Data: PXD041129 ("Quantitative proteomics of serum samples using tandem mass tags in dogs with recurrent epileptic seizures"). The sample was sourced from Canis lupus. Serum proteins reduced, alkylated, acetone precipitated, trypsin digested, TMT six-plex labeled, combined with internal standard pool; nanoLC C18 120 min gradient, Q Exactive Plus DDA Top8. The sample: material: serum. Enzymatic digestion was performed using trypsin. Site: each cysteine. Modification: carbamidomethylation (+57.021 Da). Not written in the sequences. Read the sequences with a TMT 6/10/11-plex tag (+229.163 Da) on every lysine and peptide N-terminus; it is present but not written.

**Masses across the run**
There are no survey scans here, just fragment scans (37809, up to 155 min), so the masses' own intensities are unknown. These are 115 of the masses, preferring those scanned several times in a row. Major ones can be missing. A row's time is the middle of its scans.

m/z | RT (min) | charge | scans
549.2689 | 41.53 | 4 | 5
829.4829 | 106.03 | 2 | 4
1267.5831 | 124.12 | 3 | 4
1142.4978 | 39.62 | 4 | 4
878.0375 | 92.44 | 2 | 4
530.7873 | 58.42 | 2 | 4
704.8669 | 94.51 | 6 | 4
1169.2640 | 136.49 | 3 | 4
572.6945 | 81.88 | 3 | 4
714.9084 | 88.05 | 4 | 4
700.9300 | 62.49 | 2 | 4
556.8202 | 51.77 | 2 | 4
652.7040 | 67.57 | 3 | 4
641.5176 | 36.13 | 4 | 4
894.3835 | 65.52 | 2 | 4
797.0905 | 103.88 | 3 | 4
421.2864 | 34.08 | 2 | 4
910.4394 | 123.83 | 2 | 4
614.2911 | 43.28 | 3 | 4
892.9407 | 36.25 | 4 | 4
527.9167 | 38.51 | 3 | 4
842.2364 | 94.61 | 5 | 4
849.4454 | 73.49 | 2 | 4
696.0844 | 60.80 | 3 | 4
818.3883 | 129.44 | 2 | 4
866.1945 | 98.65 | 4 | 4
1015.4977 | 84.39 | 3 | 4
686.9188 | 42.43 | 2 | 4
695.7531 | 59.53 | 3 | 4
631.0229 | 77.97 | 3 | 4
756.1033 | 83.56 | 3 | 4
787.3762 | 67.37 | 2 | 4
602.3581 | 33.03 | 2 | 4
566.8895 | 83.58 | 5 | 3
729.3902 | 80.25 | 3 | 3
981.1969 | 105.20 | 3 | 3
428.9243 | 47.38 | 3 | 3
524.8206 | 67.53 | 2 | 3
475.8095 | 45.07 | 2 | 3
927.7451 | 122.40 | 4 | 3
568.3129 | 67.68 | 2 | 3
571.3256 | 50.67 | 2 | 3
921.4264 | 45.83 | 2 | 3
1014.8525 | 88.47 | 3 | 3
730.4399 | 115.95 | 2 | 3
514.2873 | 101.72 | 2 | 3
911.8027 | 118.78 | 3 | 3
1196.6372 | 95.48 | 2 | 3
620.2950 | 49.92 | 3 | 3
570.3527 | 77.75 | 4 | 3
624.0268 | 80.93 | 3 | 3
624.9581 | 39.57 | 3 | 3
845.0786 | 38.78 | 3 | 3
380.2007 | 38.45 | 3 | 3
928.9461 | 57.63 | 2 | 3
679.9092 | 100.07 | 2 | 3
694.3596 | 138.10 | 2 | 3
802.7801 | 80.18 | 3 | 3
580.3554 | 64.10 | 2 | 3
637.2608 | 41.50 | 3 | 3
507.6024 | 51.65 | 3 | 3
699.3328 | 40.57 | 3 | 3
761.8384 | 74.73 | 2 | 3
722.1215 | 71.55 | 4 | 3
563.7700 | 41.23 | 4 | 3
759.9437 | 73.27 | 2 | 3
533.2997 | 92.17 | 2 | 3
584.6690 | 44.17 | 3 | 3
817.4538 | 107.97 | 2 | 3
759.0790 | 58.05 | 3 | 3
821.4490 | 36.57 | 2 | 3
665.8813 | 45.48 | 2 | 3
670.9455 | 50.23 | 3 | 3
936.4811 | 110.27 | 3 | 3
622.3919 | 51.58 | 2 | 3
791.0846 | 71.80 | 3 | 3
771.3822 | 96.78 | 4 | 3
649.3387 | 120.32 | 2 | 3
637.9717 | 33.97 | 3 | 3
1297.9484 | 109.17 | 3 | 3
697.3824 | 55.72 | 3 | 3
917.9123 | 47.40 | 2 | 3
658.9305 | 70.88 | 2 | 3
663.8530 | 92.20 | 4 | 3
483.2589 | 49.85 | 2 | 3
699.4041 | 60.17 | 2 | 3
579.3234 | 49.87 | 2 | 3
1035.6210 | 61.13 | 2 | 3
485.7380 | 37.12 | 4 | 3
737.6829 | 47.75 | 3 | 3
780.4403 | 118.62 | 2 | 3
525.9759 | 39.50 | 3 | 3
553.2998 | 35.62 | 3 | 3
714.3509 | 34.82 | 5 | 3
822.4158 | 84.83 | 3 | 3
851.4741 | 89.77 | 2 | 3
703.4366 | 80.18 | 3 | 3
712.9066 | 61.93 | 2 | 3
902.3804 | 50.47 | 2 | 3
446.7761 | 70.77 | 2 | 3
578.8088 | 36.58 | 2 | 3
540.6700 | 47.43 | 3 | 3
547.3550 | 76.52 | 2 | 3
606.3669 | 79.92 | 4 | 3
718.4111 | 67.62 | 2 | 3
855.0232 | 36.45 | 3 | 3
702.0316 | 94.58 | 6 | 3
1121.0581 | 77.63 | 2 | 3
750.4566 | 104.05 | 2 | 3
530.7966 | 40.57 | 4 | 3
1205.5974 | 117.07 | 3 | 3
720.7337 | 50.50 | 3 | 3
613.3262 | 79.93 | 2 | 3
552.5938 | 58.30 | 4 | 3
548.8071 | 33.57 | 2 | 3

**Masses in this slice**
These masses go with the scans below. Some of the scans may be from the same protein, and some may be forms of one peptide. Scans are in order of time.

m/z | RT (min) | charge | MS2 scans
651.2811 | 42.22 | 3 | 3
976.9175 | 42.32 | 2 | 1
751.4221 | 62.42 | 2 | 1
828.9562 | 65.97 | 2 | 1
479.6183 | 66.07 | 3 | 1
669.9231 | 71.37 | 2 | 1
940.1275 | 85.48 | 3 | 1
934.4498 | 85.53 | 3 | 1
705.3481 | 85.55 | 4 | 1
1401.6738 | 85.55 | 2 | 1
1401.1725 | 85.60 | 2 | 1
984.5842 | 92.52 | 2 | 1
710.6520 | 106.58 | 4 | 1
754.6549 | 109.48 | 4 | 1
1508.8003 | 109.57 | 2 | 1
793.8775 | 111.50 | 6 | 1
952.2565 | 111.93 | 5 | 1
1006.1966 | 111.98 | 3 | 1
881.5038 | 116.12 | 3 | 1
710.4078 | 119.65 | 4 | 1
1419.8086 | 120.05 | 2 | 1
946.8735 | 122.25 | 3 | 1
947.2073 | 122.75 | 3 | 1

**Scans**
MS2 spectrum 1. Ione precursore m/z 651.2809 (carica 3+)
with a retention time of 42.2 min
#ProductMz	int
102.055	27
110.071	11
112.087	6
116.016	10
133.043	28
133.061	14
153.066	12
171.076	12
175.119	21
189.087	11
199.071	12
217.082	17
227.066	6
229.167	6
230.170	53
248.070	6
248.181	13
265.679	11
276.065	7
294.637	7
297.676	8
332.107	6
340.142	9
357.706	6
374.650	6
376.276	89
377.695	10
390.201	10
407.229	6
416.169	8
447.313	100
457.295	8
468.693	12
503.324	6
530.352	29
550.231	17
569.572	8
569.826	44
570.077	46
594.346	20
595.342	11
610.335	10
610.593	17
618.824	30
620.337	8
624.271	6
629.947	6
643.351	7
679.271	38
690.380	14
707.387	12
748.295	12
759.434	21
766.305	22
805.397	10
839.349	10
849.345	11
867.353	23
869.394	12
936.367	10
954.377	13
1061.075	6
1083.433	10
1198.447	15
Interpretation: CCESTSEDCM[Oxidation]AK
Confidence: 99%
Alternative assignments: none
Matched peaks:
102.055 E immonium
133.043 C(cam) immonium
230.170 cleaved tag
265.679 y3-CH4SO²⁺
297.676 y3²⁺
332.107 int(SED)
376.276 y1
377.695 y4²⁺
390.201 b1
447.313 y2
530.352 y3-CH4SO
550.231 b2
594.346 y3
629.947 precursor-CH4SO³⁺
679.271 b3
690.380 y4-CH4SO
748.295 b4-H2O
766.305 b4
849.345 b5-H2O
867.353 b5
869.394 y5
936.367 b6-H2O
954.377 b6
1083.433 b7
1198.447 b8

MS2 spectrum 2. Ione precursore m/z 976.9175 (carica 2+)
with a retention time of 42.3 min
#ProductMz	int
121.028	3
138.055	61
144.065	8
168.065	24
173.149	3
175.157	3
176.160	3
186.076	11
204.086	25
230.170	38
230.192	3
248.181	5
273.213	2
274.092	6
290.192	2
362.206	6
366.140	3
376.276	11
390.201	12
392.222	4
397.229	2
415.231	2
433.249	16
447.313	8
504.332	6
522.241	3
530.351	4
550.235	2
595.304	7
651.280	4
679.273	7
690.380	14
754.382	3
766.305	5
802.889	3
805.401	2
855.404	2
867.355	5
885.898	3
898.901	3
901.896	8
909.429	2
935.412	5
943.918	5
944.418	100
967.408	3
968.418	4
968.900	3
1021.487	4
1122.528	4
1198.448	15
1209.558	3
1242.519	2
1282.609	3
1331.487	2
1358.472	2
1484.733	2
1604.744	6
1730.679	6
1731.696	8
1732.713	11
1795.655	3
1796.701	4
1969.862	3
Interpretation: CCESTSEDCM[Oxidation]AK via the M+1 peak
Confidence: 99%
Alternative assignments: none
Matched peaks:
230.170 cleaved tag
362.206 a1
376.276 y1
390.201 b1
447.313 y2
522.241 a2
530.351 y3-CH4SO
550.235 b2
651.280 a3
679.273 b3
690.380 y4-CH4SO
754.382 y4
766.305 b4
867.355 b5
944.418 precursor-CH4SO²⁺
967.408 precursor-H2O²⁺
1021.487 y7-CH4SO
1122.528 y8-CH4SO
1198.448 b8
1209.558 y9-CH4SO
1358.472 b9

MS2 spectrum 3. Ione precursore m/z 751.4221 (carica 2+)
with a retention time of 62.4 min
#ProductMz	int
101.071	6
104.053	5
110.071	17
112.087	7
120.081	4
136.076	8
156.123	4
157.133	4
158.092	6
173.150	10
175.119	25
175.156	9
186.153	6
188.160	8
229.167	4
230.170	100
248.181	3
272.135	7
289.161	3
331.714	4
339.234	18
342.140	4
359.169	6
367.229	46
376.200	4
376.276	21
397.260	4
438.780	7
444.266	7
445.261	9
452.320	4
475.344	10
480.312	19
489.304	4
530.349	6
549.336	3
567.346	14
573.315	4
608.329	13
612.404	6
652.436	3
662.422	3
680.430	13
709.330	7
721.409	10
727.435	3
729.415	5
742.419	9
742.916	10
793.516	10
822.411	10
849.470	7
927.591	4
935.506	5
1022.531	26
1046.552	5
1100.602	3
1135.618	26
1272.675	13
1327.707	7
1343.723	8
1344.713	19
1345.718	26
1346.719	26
Interpretation: HLSLLTTMSNR
Confidence: 99%
Alternative assignments: none
Matched peaks:
104.053 M immonium
110.071 H immonium
112.087 R-NH3 immonium
158.092 y1-NH3
175.119 y1
230.170 cleaved tag
272.135 y2-NH3
289.161 y2
339.234 a1
359.169 y3-NH3
367.229 b1
376.200 y3
397.260 b5²⁺
438.780 b6-H2O²⁺
452.320 a2
480.312 b2
489.304 b7-H2O²⁺
549.336 b3-H2O
567.346 b3
652.436 a4
662.422 b4-H2O
680.430 b4
709.330 y6
742.419 precursor-H2O²⁺
742.916 precursor-NH3²⁺
793.516 b5
822.411 y7
935.506 y8
1022.531 y9
1135.618 y10
1327.707 b10

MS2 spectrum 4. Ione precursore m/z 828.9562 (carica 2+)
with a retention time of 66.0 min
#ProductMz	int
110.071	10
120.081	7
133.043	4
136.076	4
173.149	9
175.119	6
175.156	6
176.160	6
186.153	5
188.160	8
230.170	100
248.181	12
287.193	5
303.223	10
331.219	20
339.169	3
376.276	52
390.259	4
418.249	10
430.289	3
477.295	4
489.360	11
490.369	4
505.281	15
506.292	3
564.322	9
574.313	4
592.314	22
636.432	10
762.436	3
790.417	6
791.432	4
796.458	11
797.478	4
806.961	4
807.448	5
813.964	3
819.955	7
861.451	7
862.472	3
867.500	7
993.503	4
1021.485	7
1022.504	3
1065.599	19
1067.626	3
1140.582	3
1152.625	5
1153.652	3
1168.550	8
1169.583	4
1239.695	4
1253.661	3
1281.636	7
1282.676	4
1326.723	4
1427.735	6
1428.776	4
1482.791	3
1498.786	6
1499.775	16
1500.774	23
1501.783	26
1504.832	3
Interpretation: TSSSPTACFLK
Confidence: 99%
Alternative assignments: none
Matched peaks:
120.081 F immonium
133.043 C(cam) immonium
230.170 cleaved tag
303.223 a1
331.219 b1
376.276 y1
390.259 a2
418.249 b2
489.360 y2
505.281 b3
564.322 a4
592.314 b4
636.432 y3
790.417 b6
796.458 y4
819.955 precursor-H2O²⁺
861.451 b7
867.500 y5
1021.485 b8
1065.599 y7
1152.625 y8
1168.550 b9
1281.636 b10

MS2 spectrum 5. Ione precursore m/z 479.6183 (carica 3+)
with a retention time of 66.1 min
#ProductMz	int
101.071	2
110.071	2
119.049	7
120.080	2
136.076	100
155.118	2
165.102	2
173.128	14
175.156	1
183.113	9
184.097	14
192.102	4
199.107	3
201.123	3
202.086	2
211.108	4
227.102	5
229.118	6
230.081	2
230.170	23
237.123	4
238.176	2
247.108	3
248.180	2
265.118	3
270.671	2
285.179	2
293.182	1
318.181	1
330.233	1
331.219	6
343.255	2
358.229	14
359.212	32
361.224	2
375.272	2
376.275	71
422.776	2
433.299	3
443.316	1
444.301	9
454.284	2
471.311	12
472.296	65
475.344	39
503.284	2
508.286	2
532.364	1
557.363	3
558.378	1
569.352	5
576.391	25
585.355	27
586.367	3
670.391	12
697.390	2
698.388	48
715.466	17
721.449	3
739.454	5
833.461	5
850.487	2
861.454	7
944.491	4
Interpretation: ELPEYTVK
Confidence: 99%
Alternative assignments: none
Matched peaks:
136.076 Y immonium
173.128 int(TV-CO)
183.113 int(TV-H2O)
199.107 int(PE-CO)
201.123 int(TV)
227.102 int(PE)
230.170 cleaved tag
237.123 int(YT-CO)
238.176 y2²⁺
247.108 int(YT-H2O)
265.118 int(YT)
331.219 a1
359.212 b1
361.224 y4-H2O²⁺
376.275 y1
444.301 a2
454.284 b2-H2O
472.296 b2
475.344 y2
558.378 y3-H2O
569.352 b3
576.391 y3
698.388 b4
721.449 y4-H2O
739.454 y4
833.461 a5
850.487 y5-H2O
861.454 b5
944.491 b6-H2O

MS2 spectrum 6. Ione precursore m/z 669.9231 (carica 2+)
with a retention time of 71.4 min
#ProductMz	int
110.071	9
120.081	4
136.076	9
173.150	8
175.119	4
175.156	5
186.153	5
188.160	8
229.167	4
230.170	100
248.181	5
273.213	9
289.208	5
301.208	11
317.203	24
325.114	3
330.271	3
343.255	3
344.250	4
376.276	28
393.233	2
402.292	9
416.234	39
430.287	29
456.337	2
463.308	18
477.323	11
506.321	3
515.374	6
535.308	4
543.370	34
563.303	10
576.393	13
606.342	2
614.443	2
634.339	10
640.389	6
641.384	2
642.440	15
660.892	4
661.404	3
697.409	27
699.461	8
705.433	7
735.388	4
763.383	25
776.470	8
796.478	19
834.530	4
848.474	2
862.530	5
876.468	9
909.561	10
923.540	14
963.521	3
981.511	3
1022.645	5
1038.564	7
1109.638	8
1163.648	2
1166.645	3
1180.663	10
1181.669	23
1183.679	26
Interpretation: SLLVGYTK
Confidence: 99%
Alternative assignments: none
Matched peaks:
136.076 Y immonium
230.170 cleaved tag
289.208 a1
317.203 b1
376.276 y1
402.292 a2
430.287 b2
477.323 y2
515.374 a3
543.370 b3
614.443 a4
640.389 y3
642.440 b4
661.404 precursor-NH3²⁺
697.409 y4
699.461 b5
796.478 y5
834.530 a6
862.530 b6
909.561 y6
1022.645 y7

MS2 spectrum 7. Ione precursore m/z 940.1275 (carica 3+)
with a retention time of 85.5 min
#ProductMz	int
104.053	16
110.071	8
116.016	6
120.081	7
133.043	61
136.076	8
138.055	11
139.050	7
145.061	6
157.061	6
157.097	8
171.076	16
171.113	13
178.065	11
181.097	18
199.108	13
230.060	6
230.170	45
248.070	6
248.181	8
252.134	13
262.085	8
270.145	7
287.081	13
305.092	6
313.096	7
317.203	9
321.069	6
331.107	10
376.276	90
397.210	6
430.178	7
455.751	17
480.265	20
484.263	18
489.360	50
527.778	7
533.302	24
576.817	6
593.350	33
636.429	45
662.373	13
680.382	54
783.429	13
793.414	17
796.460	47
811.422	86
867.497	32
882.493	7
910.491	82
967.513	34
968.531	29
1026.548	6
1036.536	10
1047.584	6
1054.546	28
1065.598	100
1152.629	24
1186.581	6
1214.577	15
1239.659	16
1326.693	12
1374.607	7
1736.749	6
Interpretation: SYLSMVGSCCTSSSP[Oxidation]TACFLK via the M+1 peak
Confidence: 90%
Alternative assignments: none
Matched peaks:
104.053 M immonium
120.081 F immonium
133.043 C(cam) immonium
136.076 Y immonium
145.061 int(GS)
157.097 int(VG)
230.060 int(SC-H2O)
230.170 cleaved tag
248.070 int(SC)
262.085 int(CT)
287.081 int(GSC-H2O)
305.092 int(GSC)
317.203 b1
321.069 int(CC)
376.276 y1
480.265 b2
489.360 y2
593.350 b3
636.429 y3
662.373 b4-H2O
680.382 b4
783.429 a5
793.414 b5-H2O
796.460 y4
811.422 b5
867.497 y5
882.493 a6
910.491 b6
967.513 b7
1026.548 a8
1036.536 b8-H2O
1054.546 b8
1186.581 a9
1214.577 b9
1374.607 b10
1736.749 b14

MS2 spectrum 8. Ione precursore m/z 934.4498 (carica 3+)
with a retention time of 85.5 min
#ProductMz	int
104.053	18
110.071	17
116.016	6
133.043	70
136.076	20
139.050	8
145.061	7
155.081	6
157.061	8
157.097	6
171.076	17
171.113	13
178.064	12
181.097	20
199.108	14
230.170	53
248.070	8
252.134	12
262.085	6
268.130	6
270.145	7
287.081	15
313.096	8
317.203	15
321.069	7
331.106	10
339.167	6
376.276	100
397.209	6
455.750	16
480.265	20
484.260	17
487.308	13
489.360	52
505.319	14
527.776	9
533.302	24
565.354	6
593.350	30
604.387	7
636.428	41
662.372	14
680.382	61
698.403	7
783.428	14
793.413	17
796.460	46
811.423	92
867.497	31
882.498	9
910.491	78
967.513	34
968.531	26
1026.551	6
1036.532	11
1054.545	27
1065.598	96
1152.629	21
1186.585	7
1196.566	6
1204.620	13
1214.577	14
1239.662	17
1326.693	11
Compared with scan 4, the neutral mass is about 1144.43 Da heavier. Recurring here: that scan's y1, y2, y3, y4, y5, y7 and y8.
Interpretation: SYLSMVGSCCTSSSPTACFLK
Confidence: 99%
Alternative assignments: none
Matched peaks:
104.053 M immonium
133.043 C(cam) immonium
136.076 Y immonium
145.061 int(GS)
157.097 int(VG)
171.113 int(PT-CO)
181.097 int(PT-H2O)
199.108 int(PT)
230.170 cleaved tag
248.070 int(SC)
252.134 int(PTA-H2O)
262.085 int(CT)
270.145 int(PTA)
317.203 b1
321.069 int(CC)
376.276 y1
480.265 b2
489.360 y2
533.302 y7²⁺
565.354 a3
593.350 b3
636.428 y3
662.372 b4-H2O
680.382 b4
783.428 a5
793.413 b5-H2O
796.460 y4
811.423 b5
867.497 y5
882.498 a6
910.491 b6
967.513 b7
1026.551 a8
1036.532 b8-H2O
1054.545 b8
1065.598 y7
1152.629 y8
1186.585 a9
1196.566 b9-H2O
1214.577 b9
1239.662 y9
1326.693 y10

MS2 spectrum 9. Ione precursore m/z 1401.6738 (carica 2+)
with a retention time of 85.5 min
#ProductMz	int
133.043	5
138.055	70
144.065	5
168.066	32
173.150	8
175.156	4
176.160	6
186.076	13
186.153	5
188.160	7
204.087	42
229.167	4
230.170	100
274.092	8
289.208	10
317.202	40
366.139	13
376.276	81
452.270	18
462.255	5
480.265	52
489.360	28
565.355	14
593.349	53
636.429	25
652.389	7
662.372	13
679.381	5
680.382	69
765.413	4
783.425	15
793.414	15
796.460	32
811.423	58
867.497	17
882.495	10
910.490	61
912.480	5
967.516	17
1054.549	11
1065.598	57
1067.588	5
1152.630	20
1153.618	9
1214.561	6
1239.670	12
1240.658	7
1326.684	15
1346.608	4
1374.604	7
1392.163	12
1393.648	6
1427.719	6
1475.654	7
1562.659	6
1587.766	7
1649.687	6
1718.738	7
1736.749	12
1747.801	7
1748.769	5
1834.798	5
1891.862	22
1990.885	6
Interpretation: SYLSMVGSCCTSSSPTACFLK via the M+1 peak
Confidence: 99%
Alternative assignments: none
Matched peaks:
133.043 C(cam) immonium
230.170 cleaved tag
289.208 a1
317.202 b1
376.276 y1
452.270 a2
462.255 b2-H2O
480.265 b2
489.360 y2
565.355 a3
593.349 b3
636.429 y3
652.389 a4
662.372 b4-H2O
680.382 b4
783.425 a5
793.414 b5-H2O
796.460 y4
811.423 b5
867.497 y5
882.495 a6
910.490 b6
967.516 b7
1054.549 b8
1065.598 y7
1152.630 y8
1239.670 y9
1326.684 y10
1346.608 a10
1374.604 b10
1392.163 precursor-H2O²⁺
1475.654 b11
1587.766 y12
1718.738 b14-H2O
1736.749 b14
1747.801 y13
1891.862 y15

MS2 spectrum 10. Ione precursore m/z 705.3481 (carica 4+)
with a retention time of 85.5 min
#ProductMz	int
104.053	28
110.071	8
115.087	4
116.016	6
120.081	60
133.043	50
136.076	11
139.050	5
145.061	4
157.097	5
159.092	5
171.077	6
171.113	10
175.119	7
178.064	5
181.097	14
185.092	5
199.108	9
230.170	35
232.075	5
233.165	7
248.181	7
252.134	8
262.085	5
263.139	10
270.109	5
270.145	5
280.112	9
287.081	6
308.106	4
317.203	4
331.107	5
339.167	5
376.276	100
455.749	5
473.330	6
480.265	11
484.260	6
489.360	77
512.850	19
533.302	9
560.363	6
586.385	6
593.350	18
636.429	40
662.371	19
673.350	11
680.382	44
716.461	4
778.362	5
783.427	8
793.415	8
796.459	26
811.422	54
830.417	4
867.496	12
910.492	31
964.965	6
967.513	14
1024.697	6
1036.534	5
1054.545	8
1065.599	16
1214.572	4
Interpretation: SYLSMVGSCCTSSSP[Oxidation]TACFLK via the M+1 peak
Confidence: 90%
Alternative assignments: none
Matched peaks:
104.053 M immonium
120.081 F immonium
133.043 C(cam) immonium
136.076 Y immonium
145.061 int(GS)
157.097 int(VG)
230.170 cleaved tag
232.075 int(AC)
262.085 int(CT)
280.112 int(CF-CO)
308.106 int(CF)
317.203 b1
376.276 y1
480.265 b2
489.360 y2
593.350 b3
636.429 y3
662.371 b4-H2O
680.382 b4
783.427 a5
793.415 b5-H2O
796.459 y4
811.422 b5
867.496 y5
910.492 b6
967.513 b7
1036.534 b8-H2O
1054.545 b8
1214.572 b9

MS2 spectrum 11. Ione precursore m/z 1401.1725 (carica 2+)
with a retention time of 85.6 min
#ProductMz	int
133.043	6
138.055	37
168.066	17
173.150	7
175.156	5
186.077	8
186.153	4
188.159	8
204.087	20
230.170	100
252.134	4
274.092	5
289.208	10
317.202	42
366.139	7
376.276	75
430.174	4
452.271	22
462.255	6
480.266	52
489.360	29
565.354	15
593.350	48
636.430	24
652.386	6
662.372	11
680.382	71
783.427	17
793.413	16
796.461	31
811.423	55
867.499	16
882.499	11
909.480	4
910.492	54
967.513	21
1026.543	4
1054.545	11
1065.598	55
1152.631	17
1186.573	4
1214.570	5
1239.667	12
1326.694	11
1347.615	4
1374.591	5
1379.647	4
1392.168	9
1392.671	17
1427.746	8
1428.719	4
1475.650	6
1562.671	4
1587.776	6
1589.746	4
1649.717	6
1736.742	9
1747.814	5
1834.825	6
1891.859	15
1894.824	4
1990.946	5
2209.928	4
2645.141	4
Same neutral mass as scan 8, at another charge and at about the same time. The peaks in common include that scan's y2, y3, y4, y5, y7, y8, y9 and y10.
Interpretation: SYLSMVGSCCTSSSPTACFLK
Confidence: 99%
Alternative assignments: none
Matched peaks:
133.043 C(cam) immonium
230.170 cleaved tag
289.208 a1
317.202 b1
376.276 y1
430.174 int(PTAC)
452.271 a2
462.255 b2-H2O
480.266 b2
489.360 y2
565.354 a3
593.350 b3
636.430 y3
652.386 a4
662.372 b4-H2O
680.382 b4
783.427 a5
793.413 b5-H2O
796.461 y4
811.423 b5
867.499 y5
882.499 a6
910.492 b6
967.513 b7
1026.543 a8
1054.545 b8
1065.598 y7
1152.631 y8
1186.573 a9
1214.570 b9
1239.667 y9
1326.694 y10
1392.168 precursor-H2O²⁺
1392.671 precursor-NH3²⁺
1427.746 y11
1475.650 b11
1587.776 y12
1649.717 b13
1736.742 b14
1747.814 y13
1834.825 y14
1891.859 y15

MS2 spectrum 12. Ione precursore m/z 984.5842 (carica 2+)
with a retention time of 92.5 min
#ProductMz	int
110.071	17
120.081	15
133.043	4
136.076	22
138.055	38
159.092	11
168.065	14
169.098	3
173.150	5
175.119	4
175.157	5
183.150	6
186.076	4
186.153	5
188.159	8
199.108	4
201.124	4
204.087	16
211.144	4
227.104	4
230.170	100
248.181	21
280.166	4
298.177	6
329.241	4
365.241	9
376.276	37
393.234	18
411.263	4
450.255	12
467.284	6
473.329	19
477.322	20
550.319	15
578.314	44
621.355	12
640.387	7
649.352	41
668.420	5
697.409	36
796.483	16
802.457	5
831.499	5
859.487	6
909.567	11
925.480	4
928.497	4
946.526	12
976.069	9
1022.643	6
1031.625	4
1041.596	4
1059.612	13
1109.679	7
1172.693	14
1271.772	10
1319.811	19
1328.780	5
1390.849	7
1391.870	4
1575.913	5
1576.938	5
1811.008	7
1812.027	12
Relative to scan 6, this peptide measures about 629.32 Da heavier. Recurring here: that scan's y1, y2, y3, y4, y5, y6 and y7. Moved by the same mass: that scan's b1 to 946.526 (b7 here), b2 to 1059.612 (b8 here), b3 to 1172.693 (b9 here), b4 to 1271.772 (b10 here), b5 to 1328.780 (b11 here).
Interpretation: YGQAPLSLLVGYTK
Confidence: 99%
Alternative assignments: none
Matched peaks:
136.076 Y immonium
169.098 int(AP)
183.150 int(PL-CO)
201.124 int(LS)
211.144 int(PL)
230.170 cleaved tag
280.166 int(PLS-H2O)
298.177 int(PLS)
365.241 a1
376.276 y1
393.234 b1
411.263 int(PLSL)
450.255 b2
477.322 y2
550.319 a3
578.314 b3
621.355 a4
640.387 y3
649.352 b4
697.409 y4
796.483 y5
831.499 a6
859.487 b6
909.567 y6
928.497 b7-H2O
946.526 b7
976.069 precursor-NH3²⁺
1022.643 y7
1041.596 b8-H2O
1059.612 b8
1109.679 y8
1172.693 b9
1271.772 b10
1319.811 y10
1328.780 b11
1390.849 y11
1575.913 y13

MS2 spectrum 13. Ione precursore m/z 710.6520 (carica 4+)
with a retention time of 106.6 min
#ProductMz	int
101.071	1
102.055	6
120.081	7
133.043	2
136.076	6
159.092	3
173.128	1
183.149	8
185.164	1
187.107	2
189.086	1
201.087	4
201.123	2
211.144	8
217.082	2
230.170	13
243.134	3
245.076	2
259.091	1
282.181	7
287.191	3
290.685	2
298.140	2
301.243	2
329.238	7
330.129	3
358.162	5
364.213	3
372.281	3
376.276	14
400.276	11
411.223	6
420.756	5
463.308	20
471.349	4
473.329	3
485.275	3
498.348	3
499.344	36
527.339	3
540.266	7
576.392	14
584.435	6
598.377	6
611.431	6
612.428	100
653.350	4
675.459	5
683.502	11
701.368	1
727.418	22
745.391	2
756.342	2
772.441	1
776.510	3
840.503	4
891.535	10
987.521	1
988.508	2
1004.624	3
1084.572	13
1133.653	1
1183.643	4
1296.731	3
Interpretation: VPTAELEDVLPLAEEIN[Deamidated]TVLSK
Confidence: 99%
Alternative assignments: none
Matched peaks:
102.055 E immonium
230.170 cleaved tag
282.181 int(PLA)
301.243 a1
329.238 b1
330.129 int(AEE)
358.162 int(LED)
376.276 y1
411.223 int(PLAE)
463.308 y2
499.344 a3
527.339 b3
540.266 int(PLAEE)
576.392 y3
598.377 b4
653.350 int(PLAEEI)
675.459 y4
727.418 b5
772.441 y12²⁺
776.510 y5
840.503 b6
891.535 y6
1004.624 y7
1084.572 b8
1133.653 y8
1183.643 b9
1296.731 b10

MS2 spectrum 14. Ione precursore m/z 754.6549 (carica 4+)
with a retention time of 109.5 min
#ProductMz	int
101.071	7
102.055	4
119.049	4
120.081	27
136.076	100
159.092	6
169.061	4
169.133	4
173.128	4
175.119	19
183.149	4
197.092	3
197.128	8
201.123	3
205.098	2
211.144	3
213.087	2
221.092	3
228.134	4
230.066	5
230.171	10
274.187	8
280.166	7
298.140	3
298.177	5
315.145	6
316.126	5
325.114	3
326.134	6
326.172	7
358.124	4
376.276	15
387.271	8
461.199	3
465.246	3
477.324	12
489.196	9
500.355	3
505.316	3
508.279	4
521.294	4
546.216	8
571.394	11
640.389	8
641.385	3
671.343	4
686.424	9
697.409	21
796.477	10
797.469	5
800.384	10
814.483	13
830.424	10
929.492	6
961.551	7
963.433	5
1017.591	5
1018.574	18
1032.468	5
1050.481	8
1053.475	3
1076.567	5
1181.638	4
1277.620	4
Compared with scan 12, the neutral mass is about 1047.44 Da heavier. Recurring here: that scan's y1, y2, y3, y4 and y5.
Interpretation: FMYEYSINYGQAPLSLLVGYTK
Confidence: 99%
Alternative assignments: none
Matched peaks:
101.071 Q immonium
102.055 E immonium
120.081 F immonium
136.076 Y immonium
173.128 int(SI-CO)
183.149 int(PL-CO)
201.123 int(SI)
211.144 int(PL)
221.092 int(YG)
228.134 int(IN)
230.171 cleaved tag
280.166 int(PLS-H2O)
298.177 int(PLS)
376.276 y1
477.324 y2
508.279 b2
640.389 y3
671.343 b3
697.409 y4
796.477 y5
800.384 b4
1018.574 y17-NH3²⁺
1032.468 b6-H2O
1050.481 b6
1277.620 b8

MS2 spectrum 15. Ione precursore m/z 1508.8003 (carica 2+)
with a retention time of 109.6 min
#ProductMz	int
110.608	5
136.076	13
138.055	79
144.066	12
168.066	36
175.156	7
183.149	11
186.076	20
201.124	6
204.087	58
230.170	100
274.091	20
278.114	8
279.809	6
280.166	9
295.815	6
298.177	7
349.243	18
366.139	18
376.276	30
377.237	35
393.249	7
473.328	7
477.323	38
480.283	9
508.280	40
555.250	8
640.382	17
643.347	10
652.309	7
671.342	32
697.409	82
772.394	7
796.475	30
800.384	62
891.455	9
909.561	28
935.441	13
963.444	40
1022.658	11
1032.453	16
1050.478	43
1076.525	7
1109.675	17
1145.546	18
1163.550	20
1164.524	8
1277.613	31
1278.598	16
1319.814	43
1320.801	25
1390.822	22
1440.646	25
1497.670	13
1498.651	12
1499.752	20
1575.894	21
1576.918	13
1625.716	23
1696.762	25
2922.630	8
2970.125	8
Interpretation: FMYEYSINYGQAPLSLLVGYTK via the M+1 peak
Confidence: 95%
Alternative assignments: none
Matched peaks:
136.076 Y immonium
201.124 int(SI)
230.170 cleaved tag
278.114 int(NY)
280.166 int(PLS-H2O)
298.177 int(PLS)
349.243 a1
376.276 y1
377.237 b1
477.323 y2
480.283 a2
508.280 b2
640.382 y3
643.347 a3
671.342 b3
697.409 y4
772.394 a4
796.475 y5
800.384 b4
909.561 y6
963.444 b5
1022.658 y7
1032.453 b6-H2O
1050.478 b6
1109.675 y8
1145.546 b7-H2O
1163.550 b7
1277.613 b8
1319.814 y10
1440.646 b9
1497.670 b10
1696.762 b12

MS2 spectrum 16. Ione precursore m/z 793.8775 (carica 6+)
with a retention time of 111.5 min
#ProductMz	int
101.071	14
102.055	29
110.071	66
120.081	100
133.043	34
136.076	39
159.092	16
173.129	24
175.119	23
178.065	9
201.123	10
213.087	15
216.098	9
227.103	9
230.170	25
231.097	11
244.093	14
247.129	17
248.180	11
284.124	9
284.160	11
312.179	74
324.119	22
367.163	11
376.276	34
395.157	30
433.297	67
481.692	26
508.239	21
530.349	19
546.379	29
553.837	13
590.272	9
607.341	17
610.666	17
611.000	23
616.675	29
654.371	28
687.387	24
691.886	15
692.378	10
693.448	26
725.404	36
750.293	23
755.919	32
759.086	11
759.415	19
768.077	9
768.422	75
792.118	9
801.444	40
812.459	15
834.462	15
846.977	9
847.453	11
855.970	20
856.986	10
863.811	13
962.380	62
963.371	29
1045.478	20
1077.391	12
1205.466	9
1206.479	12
Interpretation: KFPSSTFEQISHLVNEVVSLTETCCAEGADPDCYDHR via the M+1 peak
Confidence: 80%
Alternative assignments: KFPSSTFEQISHLVN[Deamidated]EVVSLTETCCAEGADPDCYDHR (prob. 20%)
The extra dalton could be deamidation or an isotope peak.
Matched peaks (best match):
101.071 Q immonium
102.055 E immonium
110.071 H immonium
120.081 F immonium
133.043 C(cam) immonium
136.076 Y immonium
173.129 int(IS-CO)
175.119 y1
201.123 int(IS)
213.087 int(DP)
216.098 int(NE-CO)
230.170 cleaved tag
231.097 int(TE)
244.093 int(NE)
284.124 int(ADP)
312.179 y2
481.692 y7²⁺
553.837 b6²⁺
590.272 y4
616.675 b12³⁺
654.371 b13³⁺
687.387 b14³⁺
691.886 b8²⁺
725.404 b15³⁺
750.293 y5
755.919 b9²⁺
768.422 b16³⁺
801.444 b17³⁺
812.459 b10²⁺
834.462 b18³⁺
846.977 b11-H2O²⁺
847.453 b11-NH3²⁺
855.970 b11²⁺
962.380 y7
1077.391 y8
1205.466 y10
1206.479 y10 iso1

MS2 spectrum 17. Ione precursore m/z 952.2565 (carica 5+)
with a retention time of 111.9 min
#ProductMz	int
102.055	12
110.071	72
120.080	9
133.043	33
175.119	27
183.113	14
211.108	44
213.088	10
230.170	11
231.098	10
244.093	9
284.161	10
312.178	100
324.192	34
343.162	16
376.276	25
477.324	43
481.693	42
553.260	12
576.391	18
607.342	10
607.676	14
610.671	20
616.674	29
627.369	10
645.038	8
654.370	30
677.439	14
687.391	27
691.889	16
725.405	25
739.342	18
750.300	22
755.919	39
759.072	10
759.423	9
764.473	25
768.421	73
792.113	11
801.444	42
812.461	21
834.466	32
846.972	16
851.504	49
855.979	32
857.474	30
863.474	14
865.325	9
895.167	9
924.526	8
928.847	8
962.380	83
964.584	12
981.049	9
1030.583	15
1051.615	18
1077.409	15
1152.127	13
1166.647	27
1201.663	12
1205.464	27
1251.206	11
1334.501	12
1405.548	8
Interpretation: KFPSSTFEQISHLVNEVVSLTETCCAEGADPDCYDHR
Confidence: 99%
Alternative assignments: none
Matched peaks:
102.055 E immonium
110.071 H immonium
120.080 F immonium
133.043 C(cam) immonium
175.119 y1
213.088 int(DP)
230.170 cleaved tag
231.098 int(TE)
244.093 int(NE)
312.178 y2
343.162 int(VNE)
481.693 y7²⁺
616.674 b12³⁺
627.369 b7²⁺
654.370 b13³⁺
687.391 b14³⁺
691.889 b8²⁺
725.405 b15³⁺
750.300 y5
755.919 b9²⁺
768.421 b16³⁺
801.444 b17³⁺
812.461 b10²⁺
834.466 b18³⁺
846.972 b11-H2O²⁺
855.979 b11²⁺
863.474 b19³⁺
865.325 y6
962.380 y7
981.049 b13²⁺
1030.583 b14²⁺
1077.409 y8
1152.127 b16²⁺
1201.663 b17²⁺
1205.464 y10
1251.206 b18²⁺
1334.501 y11
1405.548 y12

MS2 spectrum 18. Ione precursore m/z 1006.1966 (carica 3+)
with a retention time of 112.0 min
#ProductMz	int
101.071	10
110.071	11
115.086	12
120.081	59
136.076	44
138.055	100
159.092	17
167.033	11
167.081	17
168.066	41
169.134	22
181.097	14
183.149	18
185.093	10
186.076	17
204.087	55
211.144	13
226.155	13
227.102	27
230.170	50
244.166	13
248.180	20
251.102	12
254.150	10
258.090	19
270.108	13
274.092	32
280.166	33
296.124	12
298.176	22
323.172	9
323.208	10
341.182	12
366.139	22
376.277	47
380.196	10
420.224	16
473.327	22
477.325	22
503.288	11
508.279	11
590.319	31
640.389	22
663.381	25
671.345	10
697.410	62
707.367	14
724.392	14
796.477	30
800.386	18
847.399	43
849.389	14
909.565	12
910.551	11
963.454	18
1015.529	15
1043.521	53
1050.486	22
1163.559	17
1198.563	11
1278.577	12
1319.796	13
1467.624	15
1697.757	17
Compared with scan 14, the neutral mass is about 0.98 Da heavier. Shared peaks include that scan's b3, b4, b6, y1, y2, y3, y4 and y5. Shifted by that mass: scan 14's b8 to 1278.577.
Interpretation: FMYEYSIN[Deamidated]YGQAPLSLLVGYTK
Confidence: 98%
Alternative assignments: none
Matched peaks:
101.071 Q immonium
120.081 F immonium
136.076 Y immonium
230.170 cleaved tag
280.166 int(PLS-H2O)
298.176 int(PLS)
376.277 y1
477.325 y2
508.279 b2
640.389 y3
671.345 b3
697.410 y4
796.477 y5
800.386 b4
909.565 y6
963.454 b5
1050.486 b6
1163.559 b7
1278.577 b8
1319.796 y10
1697.757 b12

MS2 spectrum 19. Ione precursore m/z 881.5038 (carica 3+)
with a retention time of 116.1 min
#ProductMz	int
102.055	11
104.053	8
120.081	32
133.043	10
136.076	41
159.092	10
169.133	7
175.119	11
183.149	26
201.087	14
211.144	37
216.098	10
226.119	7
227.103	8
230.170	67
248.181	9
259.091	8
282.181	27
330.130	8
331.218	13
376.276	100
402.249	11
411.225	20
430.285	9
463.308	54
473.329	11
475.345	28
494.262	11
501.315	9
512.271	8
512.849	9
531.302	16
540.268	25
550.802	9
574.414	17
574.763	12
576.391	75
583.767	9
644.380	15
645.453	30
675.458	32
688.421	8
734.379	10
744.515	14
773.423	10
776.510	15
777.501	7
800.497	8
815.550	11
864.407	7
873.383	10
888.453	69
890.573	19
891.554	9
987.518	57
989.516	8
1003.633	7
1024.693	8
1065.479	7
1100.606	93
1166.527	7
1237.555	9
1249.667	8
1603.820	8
Relative to scan 13, the neutral mass is about 197.09 Da lighter. The peaks in common include scan 13's y1, y2, y3, y4 and y5.
Interpretation: TAELEDVLPLAEEINTVLSK
Confidence: 99%
Alternative assignments: none
Matched peaks:
102.055 E immonium
183.149 int(LP-CO)
201.087 int(AE)
211.144 int(LP)
216.098 int(NT)
230.170 cleaved tag
259.091 int(EE)
282.181 int(PLA)
330.130 int(AEE)
331.218 b1
376.276 y1
411.225 int(PLAE)
463.308 y2
531.302 b3
540.268 int(PLAEE)
576.391 y3
644.380 b4
675.458 y4
773.423 b5
776.510 y5
888.453 b6
987.518 b7
1003.633 y7
1100.606 b8

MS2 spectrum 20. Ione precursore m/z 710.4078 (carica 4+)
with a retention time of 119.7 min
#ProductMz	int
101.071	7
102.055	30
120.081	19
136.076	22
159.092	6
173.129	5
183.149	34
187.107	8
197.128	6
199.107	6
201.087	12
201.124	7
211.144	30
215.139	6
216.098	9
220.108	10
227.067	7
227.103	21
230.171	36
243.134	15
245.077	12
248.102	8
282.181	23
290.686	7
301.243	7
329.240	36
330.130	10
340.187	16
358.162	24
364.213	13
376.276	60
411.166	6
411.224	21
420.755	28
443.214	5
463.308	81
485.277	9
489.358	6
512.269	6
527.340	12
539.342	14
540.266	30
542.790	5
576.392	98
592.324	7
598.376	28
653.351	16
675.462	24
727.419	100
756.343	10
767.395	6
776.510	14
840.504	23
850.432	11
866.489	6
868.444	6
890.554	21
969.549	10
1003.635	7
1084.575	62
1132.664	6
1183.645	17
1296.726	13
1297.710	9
Against scan 13, the neutral mass is about 0.98 Da lighter. Shared peaks include scan 13's b8, b9, b10, y1, y2, y3, y4 and y5. Shifted by that mass: scan 13's y6 to 890.554, y7 to 1003.635.
Interpretation: VPTAELEDVLPLAEEINTVLSK
Confidence: 99%
Alternative assignments: none
Matched peaks:
102.055 E immonium
173.129 int(TV-CO)
183.149 int(LP-CO)
199.107 int(PT)
201.087 int(AE)
201.124 int(TV)
211.144 int(LP)
215.139 int(EL-CO)
216.098 int(NT)
227.067 int(ED-H2O)
230.171 cleaved tag
243.134 int(EL)
245.077 int(ED)
282.181 int(PLA)
301.243 a1
329.240 b1
330.130 int(AEE)
358.162 int(LED)
376.276 y1
411.224 int(PLAE)
443.214 int(AELE)
463.308 y2
512.269 int(PTAEL)
527.340 b3
540.266 int(PLAEE)
576.392 y3
598.376 b4
653.351 int(PLAEEI)
675.462 y4
727.419 b5
776.510 y5
840.504 b6
890.554 y6
969.549 b7
1003.635 y7
1084.575 b8
1183.645 b9
1296.726 b10

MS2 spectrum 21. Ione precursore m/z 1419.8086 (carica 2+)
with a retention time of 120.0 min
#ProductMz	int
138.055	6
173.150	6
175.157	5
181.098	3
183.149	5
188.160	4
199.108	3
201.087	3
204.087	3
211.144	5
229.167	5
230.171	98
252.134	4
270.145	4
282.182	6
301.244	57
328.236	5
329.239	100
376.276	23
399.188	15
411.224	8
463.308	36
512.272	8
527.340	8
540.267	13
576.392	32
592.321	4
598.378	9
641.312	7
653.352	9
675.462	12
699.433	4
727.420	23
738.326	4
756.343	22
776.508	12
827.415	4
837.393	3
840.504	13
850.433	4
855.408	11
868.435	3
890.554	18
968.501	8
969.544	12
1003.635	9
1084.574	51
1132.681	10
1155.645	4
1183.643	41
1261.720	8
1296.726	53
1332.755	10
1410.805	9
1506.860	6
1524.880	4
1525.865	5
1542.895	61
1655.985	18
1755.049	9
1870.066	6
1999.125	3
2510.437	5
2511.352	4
The same neutral mass as scan 20, at another charge and at about the same time. Recurring here: scan 20's b10, y1, y2, y3, y4, y5, y6 and y7.
Interpretation: VPTAELEDVLPLAEEINTVLSK
Confidence: 99%
Alternative assignments: none
Matched peaks:
181.098 int(PT-H2O)
183.149 int(LP-CO)
199.108 int(PT)
201.087 int(AE)
211.144 int(LP)
230.171 cleaved tag
252.134 int(PTA-H2O)
270.145 int(PTA)
282.182 int(PLA)
301.244 a1
329.239 b1
376.276 y1
399.188 int(PTAE)
411.224 int(PLAE)
463.308 y2
512.272 int(PTAEL)
527.340 b3
540.267 int(PLAEE)
576.392 y3
598.378 b4
641.312 int(PTAELE)
653.352 int(PLAEEI)
675.462 y4
727.420 b5
776.508 y5
840.504 b6
890.554 y6
969.544 b7
1003.635 y7
1084.574 b8
1132.681 y8
1155.645 a9
1183.643 b9
1261.720 y9
1296.726 b10
1332.755 y10
1410.805 precursor-H2O²⁺
1506.860 b12
1524.880 y12-H2O
1525.865 y12-NH3
1542.895 y12
1655.985 y13
1755.049 y14
1870.066 y15
1999.125 y16

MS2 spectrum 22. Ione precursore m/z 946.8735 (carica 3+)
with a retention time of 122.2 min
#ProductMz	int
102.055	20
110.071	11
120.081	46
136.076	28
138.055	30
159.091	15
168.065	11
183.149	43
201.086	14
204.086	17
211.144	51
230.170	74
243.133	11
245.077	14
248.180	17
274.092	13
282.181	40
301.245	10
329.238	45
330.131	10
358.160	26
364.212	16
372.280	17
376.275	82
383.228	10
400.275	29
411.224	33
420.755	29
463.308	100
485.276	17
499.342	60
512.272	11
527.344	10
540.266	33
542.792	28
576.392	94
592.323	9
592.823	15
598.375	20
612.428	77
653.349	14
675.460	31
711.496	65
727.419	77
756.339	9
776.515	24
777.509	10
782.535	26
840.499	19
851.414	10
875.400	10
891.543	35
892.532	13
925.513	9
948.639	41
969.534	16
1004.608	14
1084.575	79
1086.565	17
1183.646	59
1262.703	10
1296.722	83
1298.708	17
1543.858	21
Same neutral mass as scan 20, at another charge, but 3 min later. Recurring here: that scan's b8, b9, b10, y1, y2, y3, y4 and y5.
Interpretation: VPTAELEDVLPLAEEINTVLSK
Confidence: 99%
Alternative assignments: none
Matched peaks:
102.055 E immonium
183.149 int(LP-CO)
201.086 int(AE)
211.144 int(LP)
230.170 cleaved tag
243.133 int(EL)
245.077 int(ED)
282.181 int(PLA)
301.245 a1
329.238 b1
330.131 int(AEE)
358.160 int(LED)
376.275 y1
411.224 int(PLAE)
463.308 y2
499.342 a3
512.272 int(PTAEL)
527.344 b3
540.266 int(PLAEE)
576.392 y3
598.375 b4
653.349 int(PLAEEI)
675.460 y4
727.419 b5
776.515 y5
840.499 b6
969.534 b7
1084.575 b8
1183.646 b9
1296.722 b10

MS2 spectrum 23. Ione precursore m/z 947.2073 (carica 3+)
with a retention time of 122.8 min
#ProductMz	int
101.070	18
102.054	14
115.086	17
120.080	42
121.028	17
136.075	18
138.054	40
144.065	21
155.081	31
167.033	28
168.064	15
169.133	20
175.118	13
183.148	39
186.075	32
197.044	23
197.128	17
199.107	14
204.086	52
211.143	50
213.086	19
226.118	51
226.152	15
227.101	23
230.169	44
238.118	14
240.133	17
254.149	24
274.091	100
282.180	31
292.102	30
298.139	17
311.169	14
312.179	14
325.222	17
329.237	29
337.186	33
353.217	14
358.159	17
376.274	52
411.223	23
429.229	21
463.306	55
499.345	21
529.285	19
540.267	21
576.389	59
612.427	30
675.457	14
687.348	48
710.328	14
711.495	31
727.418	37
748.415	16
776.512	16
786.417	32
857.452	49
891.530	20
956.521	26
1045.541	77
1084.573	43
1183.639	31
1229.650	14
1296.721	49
The same neutral mass as scan 13, in a different charge state, but 16 min later. Shared peaks include that scan's b9, b10, y1, y2, y3, y4, y5 and y6.
Interpretation: VPTAELEDVLPLAEEIN[Deamidated]TVLSK
Confidence: 80%
Alternative assignments: VPTAELEDVLPLAEEINTVLSK via the M+1 peak (prob. 15%)
The extra dalton could be deamidation or an isotope peak.
Matched peaks (best match):
102.054 E immonium
230.169 cleaved tag
282.180 int(PLA)
329.237 b1
358.159 int(LED)
376.274 y1
411.223 int(PLAE)
463.306 y2
499.345 a3
540.267 int(PLAEE)
576.389 y3
675.457 y4
727.418 b5
776.512 y5
891.530 y6
1084.573 b8
1183.639 b9
1296.721 b10

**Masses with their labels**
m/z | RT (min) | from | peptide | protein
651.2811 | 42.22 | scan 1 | CCESTSEDCM[Oxidation]AK | Vitamin D-binding protein (A0A8P0TJY2)
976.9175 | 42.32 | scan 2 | CCESTSEDCM[Oxidation]AK via the M+1 peak | Vitamin D-binding protein (A0A8P0TJY2)
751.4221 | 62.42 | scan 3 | HLSLLTTMSNR | Vitamin D-binding protein (A0A8P0TJY2)
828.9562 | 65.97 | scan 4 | TSSSPTACFLK | Vitamin D-binding protein (A0A8P0TJY2)
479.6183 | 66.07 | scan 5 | ELPEYTVK | Vitamin D-binding protein (A0A8P0TJY2)
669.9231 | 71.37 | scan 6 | SLLVGYTK | Vitamin D-binding protein (A0A8P0TJY2)
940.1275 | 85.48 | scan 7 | SYLSMVGSCCTSSSP[Oxidation]TACFLK via the M+1 peak | Vitamin D-binding protein (A0A8P0TJY2)
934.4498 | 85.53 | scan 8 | SYLSMVGSCCTSSSPTACFLK | Vitamin D-binding protein (A0A8P0TJY2)
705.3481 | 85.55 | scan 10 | SYLSMVGSCCTSSSP[Oxidation]TACFLK via the M+1 peak | Vitamin D-binding protein (A0A8P0TJY2)
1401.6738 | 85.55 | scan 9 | SYLSMVGSCCTSSSPTACFLK via the M+1 peak | Vitamin D-binding protein (A0A8P0TJY2)
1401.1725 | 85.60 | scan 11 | SYLSMVGSCCTSSSPTACFLK | Vitamin D-binding protein (A0A8P0TJY2)
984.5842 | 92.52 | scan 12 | YGQAPLSLLVGYTK | Vitamin D-binding protein (A0A8P0TJY2)
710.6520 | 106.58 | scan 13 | VPTAELEDVLPLAEEIN[Deamidated]TVLSK | Vitamin D-binding protein (A0A8P0TJY2)
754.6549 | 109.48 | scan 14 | FMYEYSINYGQAPLSLLVGYTK | Vitamin D-binding protein (A0A8P0TJY2)
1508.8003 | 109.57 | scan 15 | FMYEYSINYGQAPLSLLVGYTK via the M+1 peak | Vitamin D-binding protein (A0A8P0TJY2)
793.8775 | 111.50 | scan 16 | KFPSSTFEQISHLVNEVVSLTETCCAEGADPDCYDHR via the M+1 peak (uncertain) | Vitamin D-binding protein (A0A8P0TJY2)
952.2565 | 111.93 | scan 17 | KFPSSTFEQISHLVNEVVSLTETCCAEGADPDCYDHR | Vitamin D-binding protein (A0A8P0TJY2)
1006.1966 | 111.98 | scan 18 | FMYEYSIN[Deamidated]YGQAPLSLLVGYTK | Vitamin D-binding protein (A0A8P0TJY2)
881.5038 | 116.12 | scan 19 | TAELEDVLPLAEEINTVLSK | Vitamin D-binding protein (A0A8P0TJY2)
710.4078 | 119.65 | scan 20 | VPTAELEDVLPLAEEINTVLSK | Vitamin D-binding protein (A0A8P0TJY2)
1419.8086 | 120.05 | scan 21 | VPTAELEDVLPLAEEINTVLSK | Vitamin D-binding protein (A0A8P0TJY2)
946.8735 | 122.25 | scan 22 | VPTAELEDVLPLAEEINTVLSK | Vitamin D-binding protein (A0A8P0TJY2)
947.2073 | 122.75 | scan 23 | VPTAELEDVLPLAEEIN[Deamidated]TVLSK (uncertain) | Vitamin D-binding protein (A0A8P0TJY2)

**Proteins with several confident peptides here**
- Scans 1, 2, 3, 4, 5, 6, 7, 8, 9, 10, 11, 12, 13, 14, 15, 16, 17, 18, 19, 20, 21, 22 and 23: 11 peptides of Vitamin D-binding protein (GC, A0A8P0TJY2). These scans cover residues 68-104, 176-218, 225-235 and 260-301 of its 491 residues.